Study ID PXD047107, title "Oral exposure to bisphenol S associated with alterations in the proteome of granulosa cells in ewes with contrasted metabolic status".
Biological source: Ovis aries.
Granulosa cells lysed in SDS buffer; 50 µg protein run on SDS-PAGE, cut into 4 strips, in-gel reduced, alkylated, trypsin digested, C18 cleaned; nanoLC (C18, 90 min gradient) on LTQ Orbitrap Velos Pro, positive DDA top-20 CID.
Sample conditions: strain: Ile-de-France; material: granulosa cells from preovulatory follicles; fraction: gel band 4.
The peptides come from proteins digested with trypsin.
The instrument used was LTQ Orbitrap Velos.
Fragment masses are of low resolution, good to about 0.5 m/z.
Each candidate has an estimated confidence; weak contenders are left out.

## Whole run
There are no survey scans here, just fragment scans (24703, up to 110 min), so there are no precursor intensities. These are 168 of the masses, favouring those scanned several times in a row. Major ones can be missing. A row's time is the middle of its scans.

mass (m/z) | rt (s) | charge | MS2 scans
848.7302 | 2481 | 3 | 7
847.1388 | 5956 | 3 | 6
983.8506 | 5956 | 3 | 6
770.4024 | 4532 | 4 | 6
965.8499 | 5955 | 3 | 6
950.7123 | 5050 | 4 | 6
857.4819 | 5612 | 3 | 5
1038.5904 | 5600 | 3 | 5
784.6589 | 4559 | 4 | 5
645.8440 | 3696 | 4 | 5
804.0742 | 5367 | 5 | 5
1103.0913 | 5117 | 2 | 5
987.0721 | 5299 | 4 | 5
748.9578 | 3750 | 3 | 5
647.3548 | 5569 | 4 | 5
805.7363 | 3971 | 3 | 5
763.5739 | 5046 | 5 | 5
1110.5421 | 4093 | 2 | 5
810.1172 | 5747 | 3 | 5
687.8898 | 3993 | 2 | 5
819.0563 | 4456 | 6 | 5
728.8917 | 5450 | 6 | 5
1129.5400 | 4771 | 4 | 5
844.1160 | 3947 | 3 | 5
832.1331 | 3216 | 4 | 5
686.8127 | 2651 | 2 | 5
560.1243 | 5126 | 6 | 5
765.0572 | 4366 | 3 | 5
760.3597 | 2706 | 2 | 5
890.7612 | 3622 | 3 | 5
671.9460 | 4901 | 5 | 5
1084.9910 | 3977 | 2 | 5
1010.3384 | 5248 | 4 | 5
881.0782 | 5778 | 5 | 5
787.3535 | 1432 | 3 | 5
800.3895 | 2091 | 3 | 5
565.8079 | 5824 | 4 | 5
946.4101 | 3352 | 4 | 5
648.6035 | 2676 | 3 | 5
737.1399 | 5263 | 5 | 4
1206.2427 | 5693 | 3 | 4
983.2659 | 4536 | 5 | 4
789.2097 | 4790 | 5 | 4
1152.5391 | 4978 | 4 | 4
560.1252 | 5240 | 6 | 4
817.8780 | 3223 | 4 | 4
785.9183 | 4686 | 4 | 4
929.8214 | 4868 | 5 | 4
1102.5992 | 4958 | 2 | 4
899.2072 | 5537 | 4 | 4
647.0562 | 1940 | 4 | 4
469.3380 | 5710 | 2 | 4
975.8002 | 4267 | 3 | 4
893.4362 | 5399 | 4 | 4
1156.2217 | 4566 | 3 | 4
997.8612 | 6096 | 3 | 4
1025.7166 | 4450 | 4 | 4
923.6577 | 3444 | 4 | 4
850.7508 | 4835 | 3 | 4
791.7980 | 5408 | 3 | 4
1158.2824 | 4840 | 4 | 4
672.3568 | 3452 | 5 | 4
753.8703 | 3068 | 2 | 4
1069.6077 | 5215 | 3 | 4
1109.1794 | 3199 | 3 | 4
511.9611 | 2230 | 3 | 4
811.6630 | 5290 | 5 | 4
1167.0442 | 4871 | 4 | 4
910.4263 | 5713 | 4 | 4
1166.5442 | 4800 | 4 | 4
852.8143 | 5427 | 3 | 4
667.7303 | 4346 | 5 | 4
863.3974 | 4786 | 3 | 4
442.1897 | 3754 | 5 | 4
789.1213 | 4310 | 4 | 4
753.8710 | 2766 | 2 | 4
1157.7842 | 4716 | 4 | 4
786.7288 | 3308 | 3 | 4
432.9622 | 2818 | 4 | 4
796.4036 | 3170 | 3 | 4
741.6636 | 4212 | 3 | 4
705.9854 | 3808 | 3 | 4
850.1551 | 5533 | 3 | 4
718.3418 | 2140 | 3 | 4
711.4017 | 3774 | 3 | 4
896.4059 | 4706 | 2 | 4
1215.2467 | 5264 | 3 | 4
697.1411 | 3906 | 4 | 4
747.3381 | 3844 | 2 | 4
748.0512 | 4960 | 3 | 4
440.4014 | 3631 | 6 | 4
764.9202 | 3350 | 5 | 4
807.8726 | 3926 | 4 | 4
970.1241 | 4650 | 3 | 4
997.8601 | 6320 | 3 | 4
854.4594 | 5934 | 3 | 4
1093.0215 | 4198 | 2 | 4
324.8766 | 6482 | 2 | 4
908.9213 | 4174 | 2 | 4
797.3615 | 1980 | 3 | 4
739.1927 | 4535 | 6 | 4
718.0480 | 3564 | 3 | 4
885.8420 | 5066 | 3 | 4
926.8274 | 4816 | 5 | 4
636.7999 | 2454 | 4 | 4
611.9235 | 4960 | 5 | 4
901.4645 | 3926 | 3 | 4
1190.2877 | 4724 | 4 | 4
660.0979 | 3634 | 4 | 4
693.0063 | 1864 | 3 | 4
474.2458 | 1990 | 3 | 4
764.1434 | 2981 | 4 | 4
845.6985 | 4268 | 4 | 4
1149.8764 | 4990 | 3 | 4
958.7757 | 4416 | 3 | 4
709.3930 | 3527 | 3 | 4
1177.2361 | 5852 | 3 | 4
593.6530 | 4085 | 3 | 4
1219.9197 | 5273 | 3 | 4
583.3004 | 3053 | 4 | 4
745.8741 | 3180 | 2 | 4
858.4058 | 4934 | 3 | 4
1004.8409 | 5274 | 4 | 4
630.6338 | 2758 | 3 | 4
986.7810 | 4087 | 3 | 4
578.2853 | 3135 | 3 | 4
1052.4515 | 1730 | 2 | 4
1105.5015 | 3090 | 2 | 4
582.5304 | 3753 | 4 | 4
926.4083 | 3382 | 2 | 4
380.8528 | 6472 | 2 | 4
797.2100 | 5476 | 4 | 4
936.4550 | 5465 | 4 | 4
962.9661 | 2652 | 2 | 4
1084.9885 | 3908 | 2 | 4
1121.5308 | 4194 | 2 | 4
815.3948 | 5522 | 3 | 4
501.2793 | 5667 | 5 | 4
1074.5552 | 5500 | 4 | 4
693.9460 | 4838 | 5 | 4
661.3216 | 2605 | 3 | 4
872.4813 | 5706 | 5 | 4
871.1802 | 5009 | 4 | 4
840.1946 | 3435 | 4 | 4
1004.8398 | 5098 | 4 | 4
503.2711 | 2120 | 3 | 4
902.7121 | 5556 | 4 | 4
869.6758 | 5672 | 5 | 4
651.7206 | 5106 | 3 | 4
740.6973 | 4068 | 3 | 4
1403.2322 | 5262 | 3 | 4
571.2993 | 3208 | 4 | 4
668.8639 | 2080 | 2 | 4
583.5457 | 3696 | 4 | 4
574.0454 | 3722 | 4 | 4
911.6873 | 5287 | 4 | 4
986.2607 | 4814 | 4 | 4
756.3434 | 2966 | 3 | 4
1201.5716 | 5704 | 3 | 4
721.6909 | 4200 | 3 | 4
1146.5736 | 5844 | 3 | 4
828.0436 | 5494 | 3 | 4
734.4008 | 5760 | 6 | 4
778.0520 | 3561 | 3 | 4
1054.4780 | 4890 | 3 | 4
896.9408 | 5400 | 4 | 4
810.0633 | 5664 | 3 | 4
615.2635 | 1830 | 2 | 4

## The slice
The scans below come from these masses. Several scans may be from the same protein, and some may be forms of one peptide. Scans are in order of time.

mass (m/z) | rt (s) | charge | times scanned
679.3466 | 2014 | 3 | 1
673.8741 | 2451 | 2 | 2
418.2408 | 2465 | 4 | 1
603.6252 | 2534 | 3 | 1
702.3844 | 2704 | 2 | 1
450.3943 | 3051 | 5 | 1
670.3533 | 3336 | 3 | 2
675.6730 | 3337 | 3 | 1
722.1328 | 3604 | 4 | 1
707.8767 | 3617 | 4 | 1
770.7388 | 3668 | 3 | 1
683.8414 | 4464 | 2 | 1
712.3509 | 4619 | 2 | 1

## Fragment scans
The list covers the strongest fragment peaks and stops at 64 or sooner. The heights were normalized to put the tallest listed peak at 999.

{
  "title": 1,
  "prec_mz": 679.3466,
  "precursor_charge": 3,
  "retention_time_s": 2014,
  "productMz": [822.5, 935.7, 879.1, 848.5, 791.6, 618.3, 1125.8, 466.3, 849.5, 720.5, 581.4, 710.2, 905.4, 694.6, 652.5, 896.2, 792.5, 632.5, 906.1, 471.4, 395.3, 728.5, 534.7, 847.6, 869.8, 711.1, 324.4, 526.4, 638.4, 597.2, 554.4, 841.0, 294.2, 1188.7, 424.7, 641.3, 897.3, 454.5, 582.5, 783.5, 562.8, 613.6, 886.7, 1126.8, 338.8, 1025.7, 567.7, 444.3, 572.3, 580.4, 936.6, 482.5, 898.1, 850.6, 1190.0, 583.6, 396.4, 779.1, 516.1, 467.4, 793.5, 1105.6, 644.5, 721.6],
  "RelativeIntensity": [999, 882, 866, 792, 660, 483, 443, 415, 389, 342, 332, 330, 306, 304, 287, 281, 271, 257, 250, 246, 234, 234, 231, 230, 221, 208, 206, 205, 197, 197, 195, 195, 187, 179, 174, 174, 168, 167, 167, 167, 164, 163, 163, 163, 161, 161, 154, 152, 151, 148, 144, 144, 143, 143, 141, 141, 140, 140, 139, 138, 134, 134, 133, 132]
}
Candidate peptides:
1. VKQDM[+15.9949]PPVGGYGPIDYKR (prob. 99%)
Annotated peaks:
* 466.3 = y3
* 467.4 = y3 iso1
* 471.4 = b4
* 581.4 = y4
* 582.5 = y4 iso1
* 618.3 = b5
* 694.6 = y5
* 710.2 = y13²⁺
* 728.5 = b14²⁺
* 783.5 = y14²⁺
* 791.6 = y6
* 792.5 = y6 iso1
* 841.0 = y15²⁺
* 848.5 = y7
* 849.5 = y7 iso1
* 905.4 = y16²⁺
* 1025.7 = b10
* 1125.8 = y10
* 1126.8 = y10 iso1
* 1188.7 = b11

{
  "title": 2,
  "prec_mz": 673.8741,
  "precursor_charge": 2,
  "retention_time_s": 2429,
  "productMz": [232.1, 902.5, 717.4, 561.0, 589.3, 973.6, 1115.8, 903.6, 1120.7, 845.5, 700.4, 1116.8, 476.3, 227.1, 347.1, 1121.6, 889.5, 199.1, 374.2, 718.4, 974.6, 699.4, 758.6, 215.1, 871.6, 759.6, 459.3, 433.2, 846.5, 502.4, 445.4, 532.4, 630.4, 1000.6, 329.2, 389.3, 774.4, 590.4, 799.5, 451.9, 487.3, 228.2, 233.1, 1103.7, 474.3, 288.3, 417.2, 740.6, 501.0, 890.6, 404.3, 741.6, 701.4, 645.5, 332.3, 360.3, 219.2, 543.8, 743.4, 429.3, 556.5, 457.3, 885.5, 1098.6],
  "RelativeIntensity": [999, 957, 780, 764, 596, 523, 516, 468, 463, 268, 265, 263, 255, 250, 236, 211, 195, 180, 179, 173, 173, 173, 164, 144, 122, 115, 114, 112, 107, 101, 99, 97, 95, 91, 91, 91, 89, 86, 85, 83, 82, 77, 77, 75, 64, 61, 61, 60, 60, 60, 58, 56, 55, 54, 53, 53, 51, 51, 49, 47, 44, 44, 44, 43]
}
Candidate peptides:
1. LIFAGKQLEDGR (prob. 99%)
Annotated peaks:
* 199.1 = a2
* 215.1 = y2-NH3
* 227.1 = b2
* 232.1 = y2
* 329.2 = y3-H2O
* 347.1 = y3
* 374.2 = b3
* 445.4 = b4
* 451.9 = y8²⁺
* 459.3 = y4-NH3
* 474.3 = a5
* 476.3 = y4
* 487.3 = y9²⁺
* 502.4 = b5
* 561.0 = y10²⁺
* 589.3 = y5
* 590.4 = y5 iso1
* 630.4 = b6
* 699.4 = y6-H2O
* 700.4 = y6-NH3
* 701.4 = y6-NH3 iso1
* 717.4 = y6
* 718.4 = y6 iso1
* 740.6 = b7-H2O
* 758.6 = b7
* 845.5 = y7
* 846.5 = y7 iso1
* 871.6 = b8
* 885.5 = y8-NH3
* 902.5 = y8
* 903.6 = y8 iso1
* 973.6 = y9
* 974.6 = y9 iso1
* 1000.6 = b9
* 1098.6 = b10-NH3
* 1103.7 = y10-NH3
* 1115.8 = b10
* 1116.8 = b10 iso1
* 1120.7 = y10
* 1121.6 = y10 iso1

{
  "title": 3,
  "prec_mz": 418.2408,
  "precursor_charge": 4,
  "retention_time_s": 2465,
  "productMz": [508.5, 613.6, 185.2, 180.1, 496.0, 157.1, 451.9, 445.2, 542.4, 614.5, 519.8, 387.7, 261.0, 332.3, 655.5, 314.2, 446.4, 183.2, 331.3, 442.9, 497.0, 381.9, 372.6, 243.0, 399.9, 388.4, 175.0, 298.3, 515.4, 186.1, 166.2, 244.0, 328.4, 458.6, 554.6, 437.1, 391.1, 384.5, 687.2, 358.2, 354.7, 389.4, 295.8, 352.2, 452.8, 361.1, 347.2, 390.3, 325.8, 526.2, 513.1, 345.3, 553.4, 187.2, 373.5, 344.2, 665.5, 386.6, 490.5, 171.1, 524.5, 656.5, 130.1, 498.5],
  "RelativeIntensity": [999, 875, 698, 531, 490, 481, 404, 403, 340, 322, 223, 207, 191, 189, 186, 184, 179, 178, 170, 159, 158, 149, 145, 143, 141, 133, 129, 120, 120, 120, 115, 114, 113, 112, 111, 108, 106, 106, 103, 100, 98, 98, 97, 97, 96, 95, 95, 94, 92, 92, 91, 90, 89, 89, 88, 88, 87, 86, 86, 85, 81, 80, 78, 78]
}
Candidate peptides:
1. IALM[+15.9949]PLLQAEKDRR (prob. 99%)
Annotated peaks:
* 157.1 = a2 or y1-H2O
* 175.0 = y1
* 185.2 = b2
* 298.3 = b3
* 331.3 = y2
* 445.2 = b4
* 451.9 = y7²⁺
* 496.0 = y12³⁺
* 508.5 = y8²⁺
* 542.4 = b5
* 613.6 = y10²⁺
* 655.5 = b6
* 656.5 = b6 iso1
* 687.2 = y11²⁺

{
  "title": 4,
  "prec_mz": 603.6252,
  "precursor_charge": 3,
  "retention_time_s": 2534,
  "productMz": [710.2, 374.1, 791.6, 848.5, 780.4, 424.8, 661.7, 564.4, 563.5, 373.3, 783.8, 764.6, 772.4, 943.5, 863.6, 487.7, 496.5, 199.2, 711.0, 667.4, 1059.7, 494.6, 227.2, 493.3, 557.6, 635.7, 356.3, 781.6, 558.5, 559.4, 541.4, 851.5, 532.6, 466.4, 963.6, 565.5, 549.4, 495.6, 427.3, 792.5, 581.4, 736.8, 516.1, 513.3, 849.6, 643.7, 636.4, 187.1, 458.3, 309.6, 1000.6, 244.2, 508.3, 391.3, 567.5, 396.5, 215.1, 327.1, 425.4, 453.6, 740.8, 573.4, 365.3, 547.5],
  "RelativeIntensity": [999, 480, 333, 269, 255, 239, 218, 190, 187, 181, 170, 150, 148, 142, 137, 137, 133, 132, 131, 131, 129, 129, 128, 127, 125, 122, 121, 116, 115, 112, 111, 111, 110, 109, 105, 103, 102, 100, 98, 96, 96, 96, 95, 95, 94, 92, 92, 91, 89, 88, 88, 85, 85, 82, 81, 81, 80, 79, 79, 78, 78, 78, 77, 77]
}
Compared with scan 1, the neutral mass is about 227.16 Da lighter. The peaks in common include scan 1's y3, y4, y6, y7, y13²⁺ and y14²⁺. Shifted by that mass: scan 1's b4 to 244.2 (b2 here), b5 to 391.3 (b3 here).
Candidate peptides:
1. QDM[+15.9949]PPVGGYGPIDYKR (prob. 99%)
Annotated peaks:
* 227.2 = b2-NH3
* 244.2 = b2
* 374.1 = b3-NH3
* 391.3 = b3
* 396.5 = y6²⁺
* 466.4 = y3
* 549.4 = b11-H2O²⁺
* 563.5 = y10²⁺
* 581.4 = y4
* 661.7 = y12²⁺
* 667.4 = b6-NH3
* 710.2 = y13²⁺
* 783.8 = y14²⁺
* 791.6 = y6
* 792.5 = y6 iso1
* 848.5 = y7
* 849.6 = y7 iso1

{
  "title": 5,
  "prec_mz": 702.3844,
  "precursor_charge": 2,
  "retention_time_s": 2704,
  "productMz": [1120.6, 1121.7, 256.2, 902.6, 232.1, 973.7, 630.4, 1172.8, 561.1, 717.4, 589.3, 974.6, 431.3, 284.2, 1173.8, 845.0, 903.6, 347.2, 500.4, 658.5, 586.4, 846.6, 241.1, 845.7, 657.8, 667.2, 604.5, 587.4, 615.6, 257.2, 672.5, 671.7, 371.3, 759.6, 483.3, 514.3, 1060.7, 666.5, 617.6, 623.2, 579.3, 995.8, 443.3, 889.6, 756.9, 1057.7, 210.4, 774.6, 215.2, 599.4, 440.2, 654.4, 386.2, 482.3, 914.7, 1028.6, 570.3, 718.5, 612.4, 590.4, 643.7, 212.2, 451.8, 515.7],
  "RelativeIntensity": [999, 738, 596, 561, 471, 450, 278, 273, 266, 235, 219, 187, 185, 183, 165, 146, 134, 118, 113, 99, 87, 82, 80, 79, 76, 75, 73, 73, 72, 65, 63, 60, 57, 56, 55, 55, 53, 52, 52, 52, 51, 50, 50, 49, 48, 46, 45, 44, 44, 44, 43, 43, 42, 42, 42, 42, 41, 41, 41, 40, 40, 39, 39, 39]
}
Compared with scan 2, the neutral mass is about 57.02 Da heavier. Recurring here: scan 2's y5, y6, y7, y8, y8²⁺, y9, y10 and y10²⁺. Shifted by that mass: scan 2's b2 to 284.2, b3 to 431.3, b9 to 1057.7, b10 to 1172.8.
Candidate peptides:
1. [+57.0215]-LIFAGKQLEDGR (prob. 75%)
2. something else (prob. 25%)
Annotated peaks:
* 215.2 = y2-NH3
* 232.1 = y2
* 256.2 = a2
* 284.2 = b2
* 347.2 = y3
* 431.3 = b3
* 451.8 = y8²⁺
* 561.1 = y10²⁺
* 589.3 = y5
* 590.4 = y5 iso1
* 617.6 = y11²⁺
* 717.4 = y6
* 718.5 = y6 iso1
* 845.7 = y7
* 902.6 = y8
* 903.6 = y8 iso1
* 973.7 = y9
* 974.6 = y9 iso1
* 1057.7 = b9
* 1120.6 = y10
* 1121.7 = y10 iso1
* 1172.8 = b10
* 1173.8 = b10 iso1

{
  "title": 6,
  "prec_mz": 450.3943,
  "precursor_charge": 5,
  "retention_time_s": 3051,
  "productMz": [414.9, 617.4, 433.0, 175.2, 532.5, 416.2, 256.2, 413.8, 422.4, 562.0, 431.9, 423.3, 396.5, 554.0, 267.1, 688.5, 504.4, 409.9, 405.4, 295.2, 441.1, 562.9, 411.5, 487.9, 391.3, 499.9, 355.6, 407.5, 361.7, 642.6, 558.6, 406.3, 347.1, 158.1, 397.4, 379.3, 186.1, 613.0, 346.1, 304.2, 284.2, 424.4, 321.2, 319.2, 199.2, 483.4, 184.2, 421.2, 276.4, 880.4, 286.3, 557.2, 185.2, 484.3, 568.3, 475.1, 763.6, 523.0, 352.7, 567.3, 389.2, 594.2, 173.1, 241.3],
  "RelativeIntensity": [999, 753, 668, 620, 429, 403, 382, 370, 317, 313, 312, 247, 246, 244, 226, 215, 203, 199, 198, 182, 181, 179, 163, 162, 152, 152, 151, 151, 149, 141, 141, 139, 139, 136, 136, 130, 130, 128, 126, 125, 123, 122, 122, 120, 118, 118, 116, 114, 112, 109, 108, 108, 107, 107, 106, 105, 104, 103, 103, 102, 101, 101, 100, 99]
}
Candidate peptides: unknown

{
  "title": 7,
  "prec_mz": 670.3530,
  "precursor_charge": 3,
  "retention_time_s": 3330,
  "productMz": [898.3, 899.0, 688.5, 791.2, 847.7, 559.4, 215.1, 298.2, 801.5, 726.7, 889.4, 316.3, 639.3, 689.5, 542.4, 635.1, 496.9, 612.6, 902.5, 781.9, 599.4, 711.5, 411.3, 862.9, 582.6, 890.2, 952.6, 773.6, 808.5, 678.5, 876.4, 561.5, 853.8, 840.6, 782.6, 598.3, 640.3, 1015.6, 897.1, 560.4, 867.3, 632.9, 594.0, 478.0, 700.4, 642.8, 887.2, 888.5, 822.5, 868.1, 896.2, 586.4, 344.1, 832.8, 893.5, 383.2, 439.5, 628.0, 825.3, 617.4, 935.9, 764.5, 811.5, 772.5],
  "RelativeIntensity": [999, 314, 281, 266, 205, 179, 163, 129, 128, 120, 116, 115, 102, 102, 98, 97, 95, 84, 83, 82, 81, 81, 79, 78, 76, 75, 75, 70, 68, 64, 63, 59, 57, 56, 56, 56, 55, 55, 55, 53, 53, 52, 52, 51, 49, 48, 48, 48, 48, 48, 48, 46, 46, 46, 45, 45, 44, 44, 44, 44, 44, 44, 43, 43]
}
Candidate peptides:
1. TITLEVEPSDTIENVKAK with a sodium ion in place of a proton (+21.982 Da); the site is not settled (prob. 90%)
Annotated peaks:
* 215.1 = b2 or b4²⁺
* 298.2 = b3-H2O
* 316.3 = b3
* 411.3 = b4-H2O
* 496.9 = b9²⁺
* 542.4 = y5-NH3
* 559.4 = y5
* 560.4 = y5 iso1
* 599.4 = y16³⁺
* 688.5 = y6
* 689.5 = y6 iso1
* 781.9 = y14-H2O²⁺
* 791.2 = y14²⁺
* 801.5 = y7
* 808.5 = b7
* 847.7 = y15²⁺
* 898.3 = y16²⁺
* 902.5 = y8

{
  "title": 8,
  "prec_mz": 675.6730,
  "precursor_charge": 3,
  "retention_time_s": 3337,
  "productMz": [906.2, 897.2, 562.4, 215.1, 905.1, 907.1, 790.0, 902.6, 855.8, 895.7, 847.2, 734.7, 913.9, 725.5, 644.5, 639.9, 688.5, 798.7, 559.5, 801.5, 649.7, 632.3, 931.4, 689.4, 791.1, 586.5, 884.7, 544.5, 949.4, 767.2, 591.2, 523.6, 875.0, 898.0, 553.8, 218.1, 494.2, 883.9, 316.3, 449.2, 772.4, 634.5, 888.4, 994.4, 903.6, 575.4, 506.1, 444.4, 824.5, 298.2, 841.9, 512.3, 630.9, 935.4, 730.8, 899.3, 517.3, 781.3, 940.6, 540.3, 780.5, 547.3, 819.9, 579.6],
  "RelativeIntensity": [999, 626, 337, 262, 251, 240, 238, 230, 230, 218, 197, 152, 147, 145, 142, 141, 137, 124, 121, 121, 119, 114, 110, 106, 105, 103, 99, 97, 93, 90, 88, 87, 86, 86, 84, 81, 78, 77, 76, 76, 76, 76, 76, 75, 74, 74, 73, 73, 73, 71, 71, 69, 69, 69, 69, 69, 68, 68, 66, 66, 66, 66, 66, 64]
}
Compared with scan 7, this peptide measures about 15.96 Da heavier. Recurring here: scan 7's b3, y5, y6, y7 and y8. Moved by the same mass, divided by the ion's charge: scan 7's b7 to 824.5, y15²⁺ to 855.8, y16²⁺ to 906.2.
Candidate peptides:
1. TITLEVEPSDTIENVKAK with a calcium ion in place of two protons (+37.947 Da); the site is not settled (prob. 90%)
Annotated peaks:
* 215.1 = b2
* 218.1 = y2
* 298.2 = b3-H2O
* 316.3 = b3
* 540.3 = b5-H2O
* 559.5 = y5
* 562.4 = b10²⁺
* 688.5 = y6
* 734.7 = y13²⁺
* 801.5 = y7
* 824.5 = b7
* 855.8 = y15²⁺
* 895.7 = b16-H2O²⁺
* 897.2 = y16-H2O²⁺
* 902.6 = y8
* 903.6 = y8 iso1
* 906.2 = y16²⁺

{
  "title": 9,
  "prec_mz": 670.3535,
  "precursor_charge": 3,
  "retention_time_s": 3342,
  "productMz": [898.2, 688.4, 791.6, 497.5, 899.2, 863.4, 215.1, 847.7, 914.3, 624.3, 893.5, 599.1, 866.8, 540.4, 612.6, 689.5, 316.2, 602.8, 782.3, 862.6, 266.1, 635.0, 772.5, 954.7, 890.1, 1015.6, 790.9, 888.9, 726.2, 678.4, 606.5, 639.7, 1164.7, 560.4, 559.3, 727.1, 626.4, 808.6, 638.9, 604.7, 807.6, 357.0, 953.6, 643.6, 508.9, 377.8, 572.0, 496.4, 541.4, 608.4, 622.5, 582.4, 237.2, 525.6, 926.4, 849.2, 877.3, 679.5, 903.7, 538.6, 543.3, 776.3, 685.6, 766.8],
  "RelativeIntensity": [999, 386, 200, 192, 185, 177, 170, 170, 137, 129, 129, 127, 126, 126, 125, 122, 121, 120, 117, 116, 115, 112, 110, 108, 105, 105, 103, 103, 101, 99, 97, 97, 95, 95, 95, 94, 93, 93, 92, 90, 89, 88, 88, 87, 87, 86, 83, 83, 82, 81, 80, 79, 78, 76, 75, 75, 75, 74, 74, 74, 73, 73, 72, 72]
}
The same precursor as scan 7 and at about the same time. A modification may sit on another residue here, which would move the fragments between the two sites. Recurring here: that scan's b3, b7, y5, y6, y14²⁺, y15²⁺, y16²⁺ and y16³⁺.
Candidate peptides:
1. TITLEVEPSDTIENVKAK and a sodium ion in place of a proton (+21.982 Da), position not fixed by the fragments (prob. 90%)
Annotated peaks:
* 215.1 = b2
* 316.2 = b3
* 540.4 = b5-H2O
* 559.3 = y5
* 599.1 = y16³⁺
* 604.7 = b11²⁺
* 688.4 = y6
* 689.5 = y6 iso1
* 726.2 = b13²⁺ or y13²⁺
* 790.9 = y14²⁺
* 808.6 = b7
* 847.7 = y15²⁺
* 898.2 = y16²⁺
* 954.7 = y17²⁺

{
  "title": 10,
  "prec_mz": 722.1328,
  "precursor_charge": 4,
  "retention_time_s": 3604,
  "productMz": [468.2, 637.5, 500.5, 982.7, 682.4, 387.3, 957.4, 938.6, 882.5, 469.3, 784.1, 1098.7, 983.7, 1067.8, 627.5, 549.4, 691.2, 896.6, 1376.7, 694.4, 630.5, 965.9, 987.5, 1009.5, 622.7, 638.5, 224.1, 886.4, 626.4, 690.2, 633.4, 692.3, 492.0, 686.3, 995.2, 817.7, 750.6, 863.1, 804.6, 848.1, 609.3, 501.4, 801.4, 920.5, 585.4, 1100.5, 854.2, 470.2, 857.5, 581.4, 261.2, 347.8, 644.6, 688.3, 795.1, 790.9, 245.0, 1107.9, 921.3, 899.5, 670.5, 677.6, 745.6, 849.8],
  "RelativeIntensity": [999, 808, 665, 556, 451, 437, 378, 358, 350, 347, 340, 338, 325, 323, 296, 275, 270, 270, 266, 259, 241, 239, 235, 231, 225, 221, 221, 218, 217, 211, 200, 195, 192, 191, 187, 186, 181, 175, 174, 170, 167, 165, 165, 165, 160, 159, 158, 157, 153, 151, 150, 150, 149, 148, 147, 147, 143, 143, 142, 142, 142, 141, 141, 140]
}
Candidate peptides:
1. QLEDGRTLSDYNIQK[+57.0215]ESTLHLVLR (prob. 35%)
2. something else (prob. 65%)
Annotated peaks:
* 224.1 = b2-H2O
* 387.3 = y3
* 500.5 = y4
* 501.4 = y4 iso1
* 637.5 = y5
* 638.5 = y5 iso1
* 682.4 = b6-NH3
* 691.2 = y11²⁺
* 750.6 = y6
* 804.6 = y13²⁺
* 817.7 = b14²⁺
* 882.5 = y22³⁺
* 886.4 = y14²⁺
* 938.6 = y8
* 1067.8 = y9

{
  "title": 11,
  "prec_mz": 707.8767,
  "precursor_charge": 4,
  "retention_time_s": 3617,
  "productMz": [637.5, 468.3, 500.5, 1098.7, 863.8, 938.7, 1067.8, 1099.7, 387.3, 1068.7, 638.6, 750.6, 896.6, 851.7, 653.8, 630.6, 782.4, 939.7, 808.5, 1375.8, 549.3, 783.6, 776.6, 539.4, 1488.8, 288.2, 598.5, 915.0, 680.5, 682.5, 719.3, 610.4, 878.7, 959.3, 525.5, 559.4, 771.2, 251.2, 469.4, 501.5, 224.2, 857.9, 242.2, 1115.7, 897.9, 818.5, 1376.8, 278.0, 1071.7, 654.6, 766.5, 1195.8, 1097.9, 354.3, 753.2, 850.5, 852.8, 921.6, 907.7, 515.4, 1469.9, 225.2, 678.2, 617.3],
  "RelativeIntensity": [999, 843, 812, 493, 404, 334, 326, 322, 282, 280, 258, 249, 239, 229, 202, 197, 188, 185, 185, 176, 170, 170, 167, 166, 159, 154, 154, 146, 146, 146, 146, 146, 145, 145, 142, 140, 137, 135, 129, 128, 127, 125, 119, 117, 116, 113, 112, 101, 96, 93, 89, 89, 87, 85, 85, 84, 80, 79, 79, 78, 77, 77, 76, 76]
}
Candidate peptides:
1. QLEDGRTLSDYNIQKESTLHLVLR (prob. 99%)
Annotated peaks:
* 224.2 = b2-H2O
* 242.2 = b2
* 288.2 = y2
* 354.3 = b3-NH3
* 387.3 = y3
* 468.3 = b4-H2O
* 469.4 = b4-H2O iso1
* 500.5 = y4
* 501.5 = y4 iso1
* 515.4 = a5
* 598.5 = y10²⁺
* 637.5 = y5
* 638.6 = y5 iso1
* 682.5 = b6-NH3
* 719.3 = y12²⁺
* 750.6 = y6
* 808.5 = b14-H2O²⁺
* 851.7 = y7
* 852.8 = y7 iso1
* 857.9 = y14²⁺
* 896.6 = b8-NH3
* 915.0 = y15²⁺
* 921.6 = y8-NH3
* 938.7 = y8
* 939.7 = y8 iso1
* 1067.8 = y9
* 1068.7 = y9 iso1
* 1098.7 = b10-NH3
* 1099.7 = b10-NH3 iso1
* 1115.7 = b10
* 1195.8 = y10
* 1375.8 = b12-NH3
* 1376.8 = b12-NH3 iso1
* 1488.8 = b13-NH3

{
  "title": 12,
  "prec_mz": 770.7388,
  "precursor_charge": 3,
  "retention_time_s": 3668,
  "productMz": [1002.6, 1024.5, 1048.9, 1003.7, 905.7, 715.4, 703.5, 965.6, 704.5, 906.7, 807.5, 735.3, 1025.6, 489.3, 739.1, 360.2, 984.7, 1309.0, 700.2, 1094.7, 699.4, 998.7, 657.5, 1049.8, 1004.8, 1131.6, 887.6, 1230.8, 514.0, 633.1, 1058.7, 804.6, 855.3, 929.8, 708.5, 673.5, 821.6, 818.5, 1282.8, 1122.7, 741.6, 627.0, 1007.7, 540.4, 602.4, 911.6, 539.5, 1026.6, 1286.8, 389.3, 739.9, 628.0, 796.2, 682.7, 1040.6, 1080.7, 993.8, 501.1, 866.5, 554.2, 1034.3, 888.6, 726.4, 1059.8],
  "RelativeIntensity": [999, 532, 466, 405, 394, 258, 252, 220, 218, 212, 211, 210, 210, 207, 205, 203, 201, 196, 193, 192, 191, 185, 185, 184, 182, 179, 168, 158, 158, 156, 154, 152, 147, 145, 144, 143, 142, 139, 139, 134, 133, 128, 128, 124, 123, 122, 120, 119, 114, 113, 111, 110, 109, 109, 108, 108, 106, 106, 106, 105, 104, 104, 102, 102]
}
Candidate peptides:
1. TLTGKTITLEVEPSDTIENVK with a sodium ion in place of a proton (+21.982 Da) (unlocalised) (prob. 90%)
Annotated peaks:
* 360.2 = y3
* 489.3 = y4
* 602.4 = y5 or b6
* 703.5 = y6
* 715.4 = b7
* 804.6 = b15²⁺
* 818.5 = y7
* 905.7 = y16²⁺
* 911.6 = b17²⁺ or b9-H2O
* 1002.6 = y9
* 1003.7 = y9 iso1
* 1024.5 = b19-NH3²⁺ or b19-H2O²⁺
* 1048.9 = y19²⁺
* 1080.7 = b10
* 1131.6 = y10

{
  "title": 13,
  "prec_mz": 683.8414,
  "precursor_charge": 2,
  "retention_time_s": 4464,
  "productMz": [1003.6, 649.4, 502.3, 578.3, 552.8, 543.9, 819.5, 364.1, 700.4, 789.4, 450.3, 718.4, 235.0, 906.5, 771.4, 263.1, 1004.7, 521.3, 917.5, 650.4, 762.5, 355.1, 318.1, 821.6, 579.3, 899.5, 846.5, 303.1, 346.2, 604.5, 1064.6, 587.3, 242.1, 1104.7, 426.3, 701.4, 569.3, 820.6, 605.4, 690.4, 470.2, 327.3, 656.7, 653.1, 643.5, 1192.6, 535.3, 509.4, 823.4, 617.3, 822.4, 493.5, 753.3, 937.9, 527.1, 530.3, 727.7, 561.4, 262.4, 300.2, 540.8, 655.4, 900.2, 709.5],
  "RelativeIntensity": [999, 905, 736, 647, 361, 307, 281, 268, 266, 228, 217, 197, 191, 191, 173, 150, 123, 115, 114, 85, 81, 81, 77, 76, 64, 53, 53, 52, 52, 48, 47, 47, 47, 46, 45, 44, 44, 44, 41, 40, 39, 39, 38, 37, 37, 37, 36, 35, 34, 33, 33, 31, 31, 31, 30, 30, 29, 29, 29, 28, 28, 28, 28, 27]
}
Candidate peptides:
1. DFTPSGIAGAFQR (prob. 99%)
Annotated peaks:
* 235.0 = a2
* 263.1 = b2
* 303.1 = y2
* 346.2 = b3-H2O
* 364.1 = b3
* 450.3 = y3
* 502.3 = y10²⁺
* 521.3 = y4
* 530.3 = b5-H2O
* 543.9 = y11-H2O²⁺
* 552.8 = y11²⁺
* 561.4 = y5-NH3
* 578.3 = y5
* 579.3 = y5 iso1
* 587.3 = b6-H2O
* 649.4 = y6
* 650.4 = y6 iso1
* 690.4 = a7
* 700.4 = b7-H2O
* 701.4 = b7-H2O iso1
* 718.4 = b7
* 762.5 = y7
* 771.4 = b8-H2O
* 789.4 = b8
* 819.5 = y8
* 820.6 = y8 iso1
* 846.5 = b9
* 899.5 = b10-H2O
* 906.5 = y9
* 917.5 = b10
* 1003.6 = y10
* 1004.7 = y10 iso1
* 1064.6 = b11
* 1104.7 = y11
* 1192.6 = b12

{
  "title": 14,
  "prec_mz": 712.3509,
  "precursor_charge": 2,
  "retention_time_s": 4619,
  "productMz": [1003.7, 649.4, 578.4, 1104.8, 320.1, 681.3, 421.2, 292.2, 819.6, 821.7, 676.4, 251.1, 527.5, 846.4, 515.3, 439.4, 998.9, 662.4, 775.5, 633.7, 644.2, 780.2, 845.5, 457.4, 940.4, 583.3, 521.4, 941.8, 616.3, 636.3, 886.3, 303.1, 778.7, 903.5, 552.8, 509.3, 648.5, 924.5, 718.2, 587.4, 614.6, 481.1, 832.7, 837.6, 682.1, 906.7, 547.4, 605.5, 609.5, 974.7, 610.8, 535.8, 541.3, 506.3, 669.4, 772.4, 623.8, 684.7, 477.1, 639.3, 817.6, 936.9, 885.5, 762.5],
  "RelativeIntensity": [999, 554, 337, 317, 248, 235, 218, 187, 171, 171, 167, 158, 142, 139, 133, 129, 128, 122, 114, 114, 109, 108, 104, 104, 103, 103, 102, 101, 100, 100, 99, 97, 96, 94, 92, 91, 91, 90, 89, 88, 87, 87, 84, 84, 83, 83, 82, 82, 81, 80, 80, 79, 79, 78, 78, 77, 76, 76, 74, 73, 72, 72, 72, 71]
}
Relative to scan 13, the neutral mass is about 57.02 Da heavier. The peaks in common include scan 13's y4, y5, y6, y7, y8, y9, y10 and y11. Moved by the same mass: that scan's b2 to 320.1, b3 to 421.2, b7 to 775.5, b8 to 846.4, b9 to 903.5.
Candidate peptides:
1. [+57.0215]-DFTPSGIAGAFQR (prob. 70%)
2. something else (prob. 30%)
Annotated peaks:
* 292.2 = a2
* 303.1 = y2
* 320.1 = b2
* 421.2 = b3
* 521.4 = y4
* 578.4 = y5
* 587.4 = b5-H2O
* 605.5 = b5
* 649.4 = y6
* 662.4 = b6
* 762.5 = y7
* 775.5 = b7
* 819.6 = y8
* 846.4 = b8
* 885.5 = b9-H2O
* 903.5 = b9
* 906.7 = y9
* 974.7 = b10
* 1003.7 = y10
* 1104.8 = y11

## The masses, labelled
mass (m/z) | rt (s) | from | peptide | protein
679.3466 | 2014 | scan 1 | VKQDM[+15.9949]PPVGGYGPIDYKR | YjeF N-terminal domain-containing protein 3 (A0A836D4Y8)
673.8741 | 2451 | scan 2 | LIFAGKQLEDGR | UBA52 (or a close relative)
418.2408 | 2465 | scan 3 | IALM[+15.9949]PLLQAEKDRR | YjeF N-terminal domain-containing protein 3 (A0A836D4Y8)
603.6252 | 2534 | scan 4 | QDM[+15.9949]PPVGGYGPIDYKR | YjeF N-terminal domain-containing protein 3 (A0A836D4Y8)
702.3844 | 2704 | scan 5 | [+57.0215]-LIFAGKQLEDGR (uncertain) | UBA52 (or a close relative), if the peptide is right
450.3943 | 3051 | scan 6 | no label | -
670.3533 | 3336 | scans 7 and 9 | TITLEVEPSDTIENVKAK plus a sodium ion in place of a proton (+21.982 Da), site not determined | UBA52 (or a close relative)
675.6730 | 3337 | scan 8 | TITLEVEPSDTIENVKAK with a calcium ion in place of two protons (+37.947 Da) (unlocalised) | UBA52 (or a close relative)
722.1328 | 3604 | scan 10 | QLEDGRTLSDYNIQK[+57.0215]ESTLHLVLR (only a guess) | UBA52 (or a close relative), if the peptide is right
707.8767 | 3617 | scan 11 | QLEDGRTLSDYNIQKESTLHLVLR | UBA52 (or a close relative)
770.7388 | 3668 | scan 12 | TLTGKTITLEVEPSDTIENVK with a sodium ion in place of a proton (+21.982 Da) (unlocalised) | UBA52 (or a close relative)
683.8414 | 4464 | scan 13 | DFTPSGIAGAFQR | ATP5MF
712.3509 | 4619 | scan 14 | [+57.0215]-DFTPSGIAGAFQR (uncertain) | ATP5MF, if the peptide is right

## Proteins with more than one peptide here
- Scans 1, 3 and 4: 3 peptides of YjeF N-terminal domain-containing protein 3 (JEQ12_016030, A0A836D4Y8). These scans cover residues 6-23 and 69-82 of its 1502 residues.
- Scans 2, 7, 8, 9, 11 and 12: 4 peptides of Ubiquitin-ribosomal protein eL40 fusion protein (UBA52, P0C276). These scans cover residues 7-29 and 43-72 of its 128 residues. Each could also come from a close relative. Scans 5 and 10 may belong here too.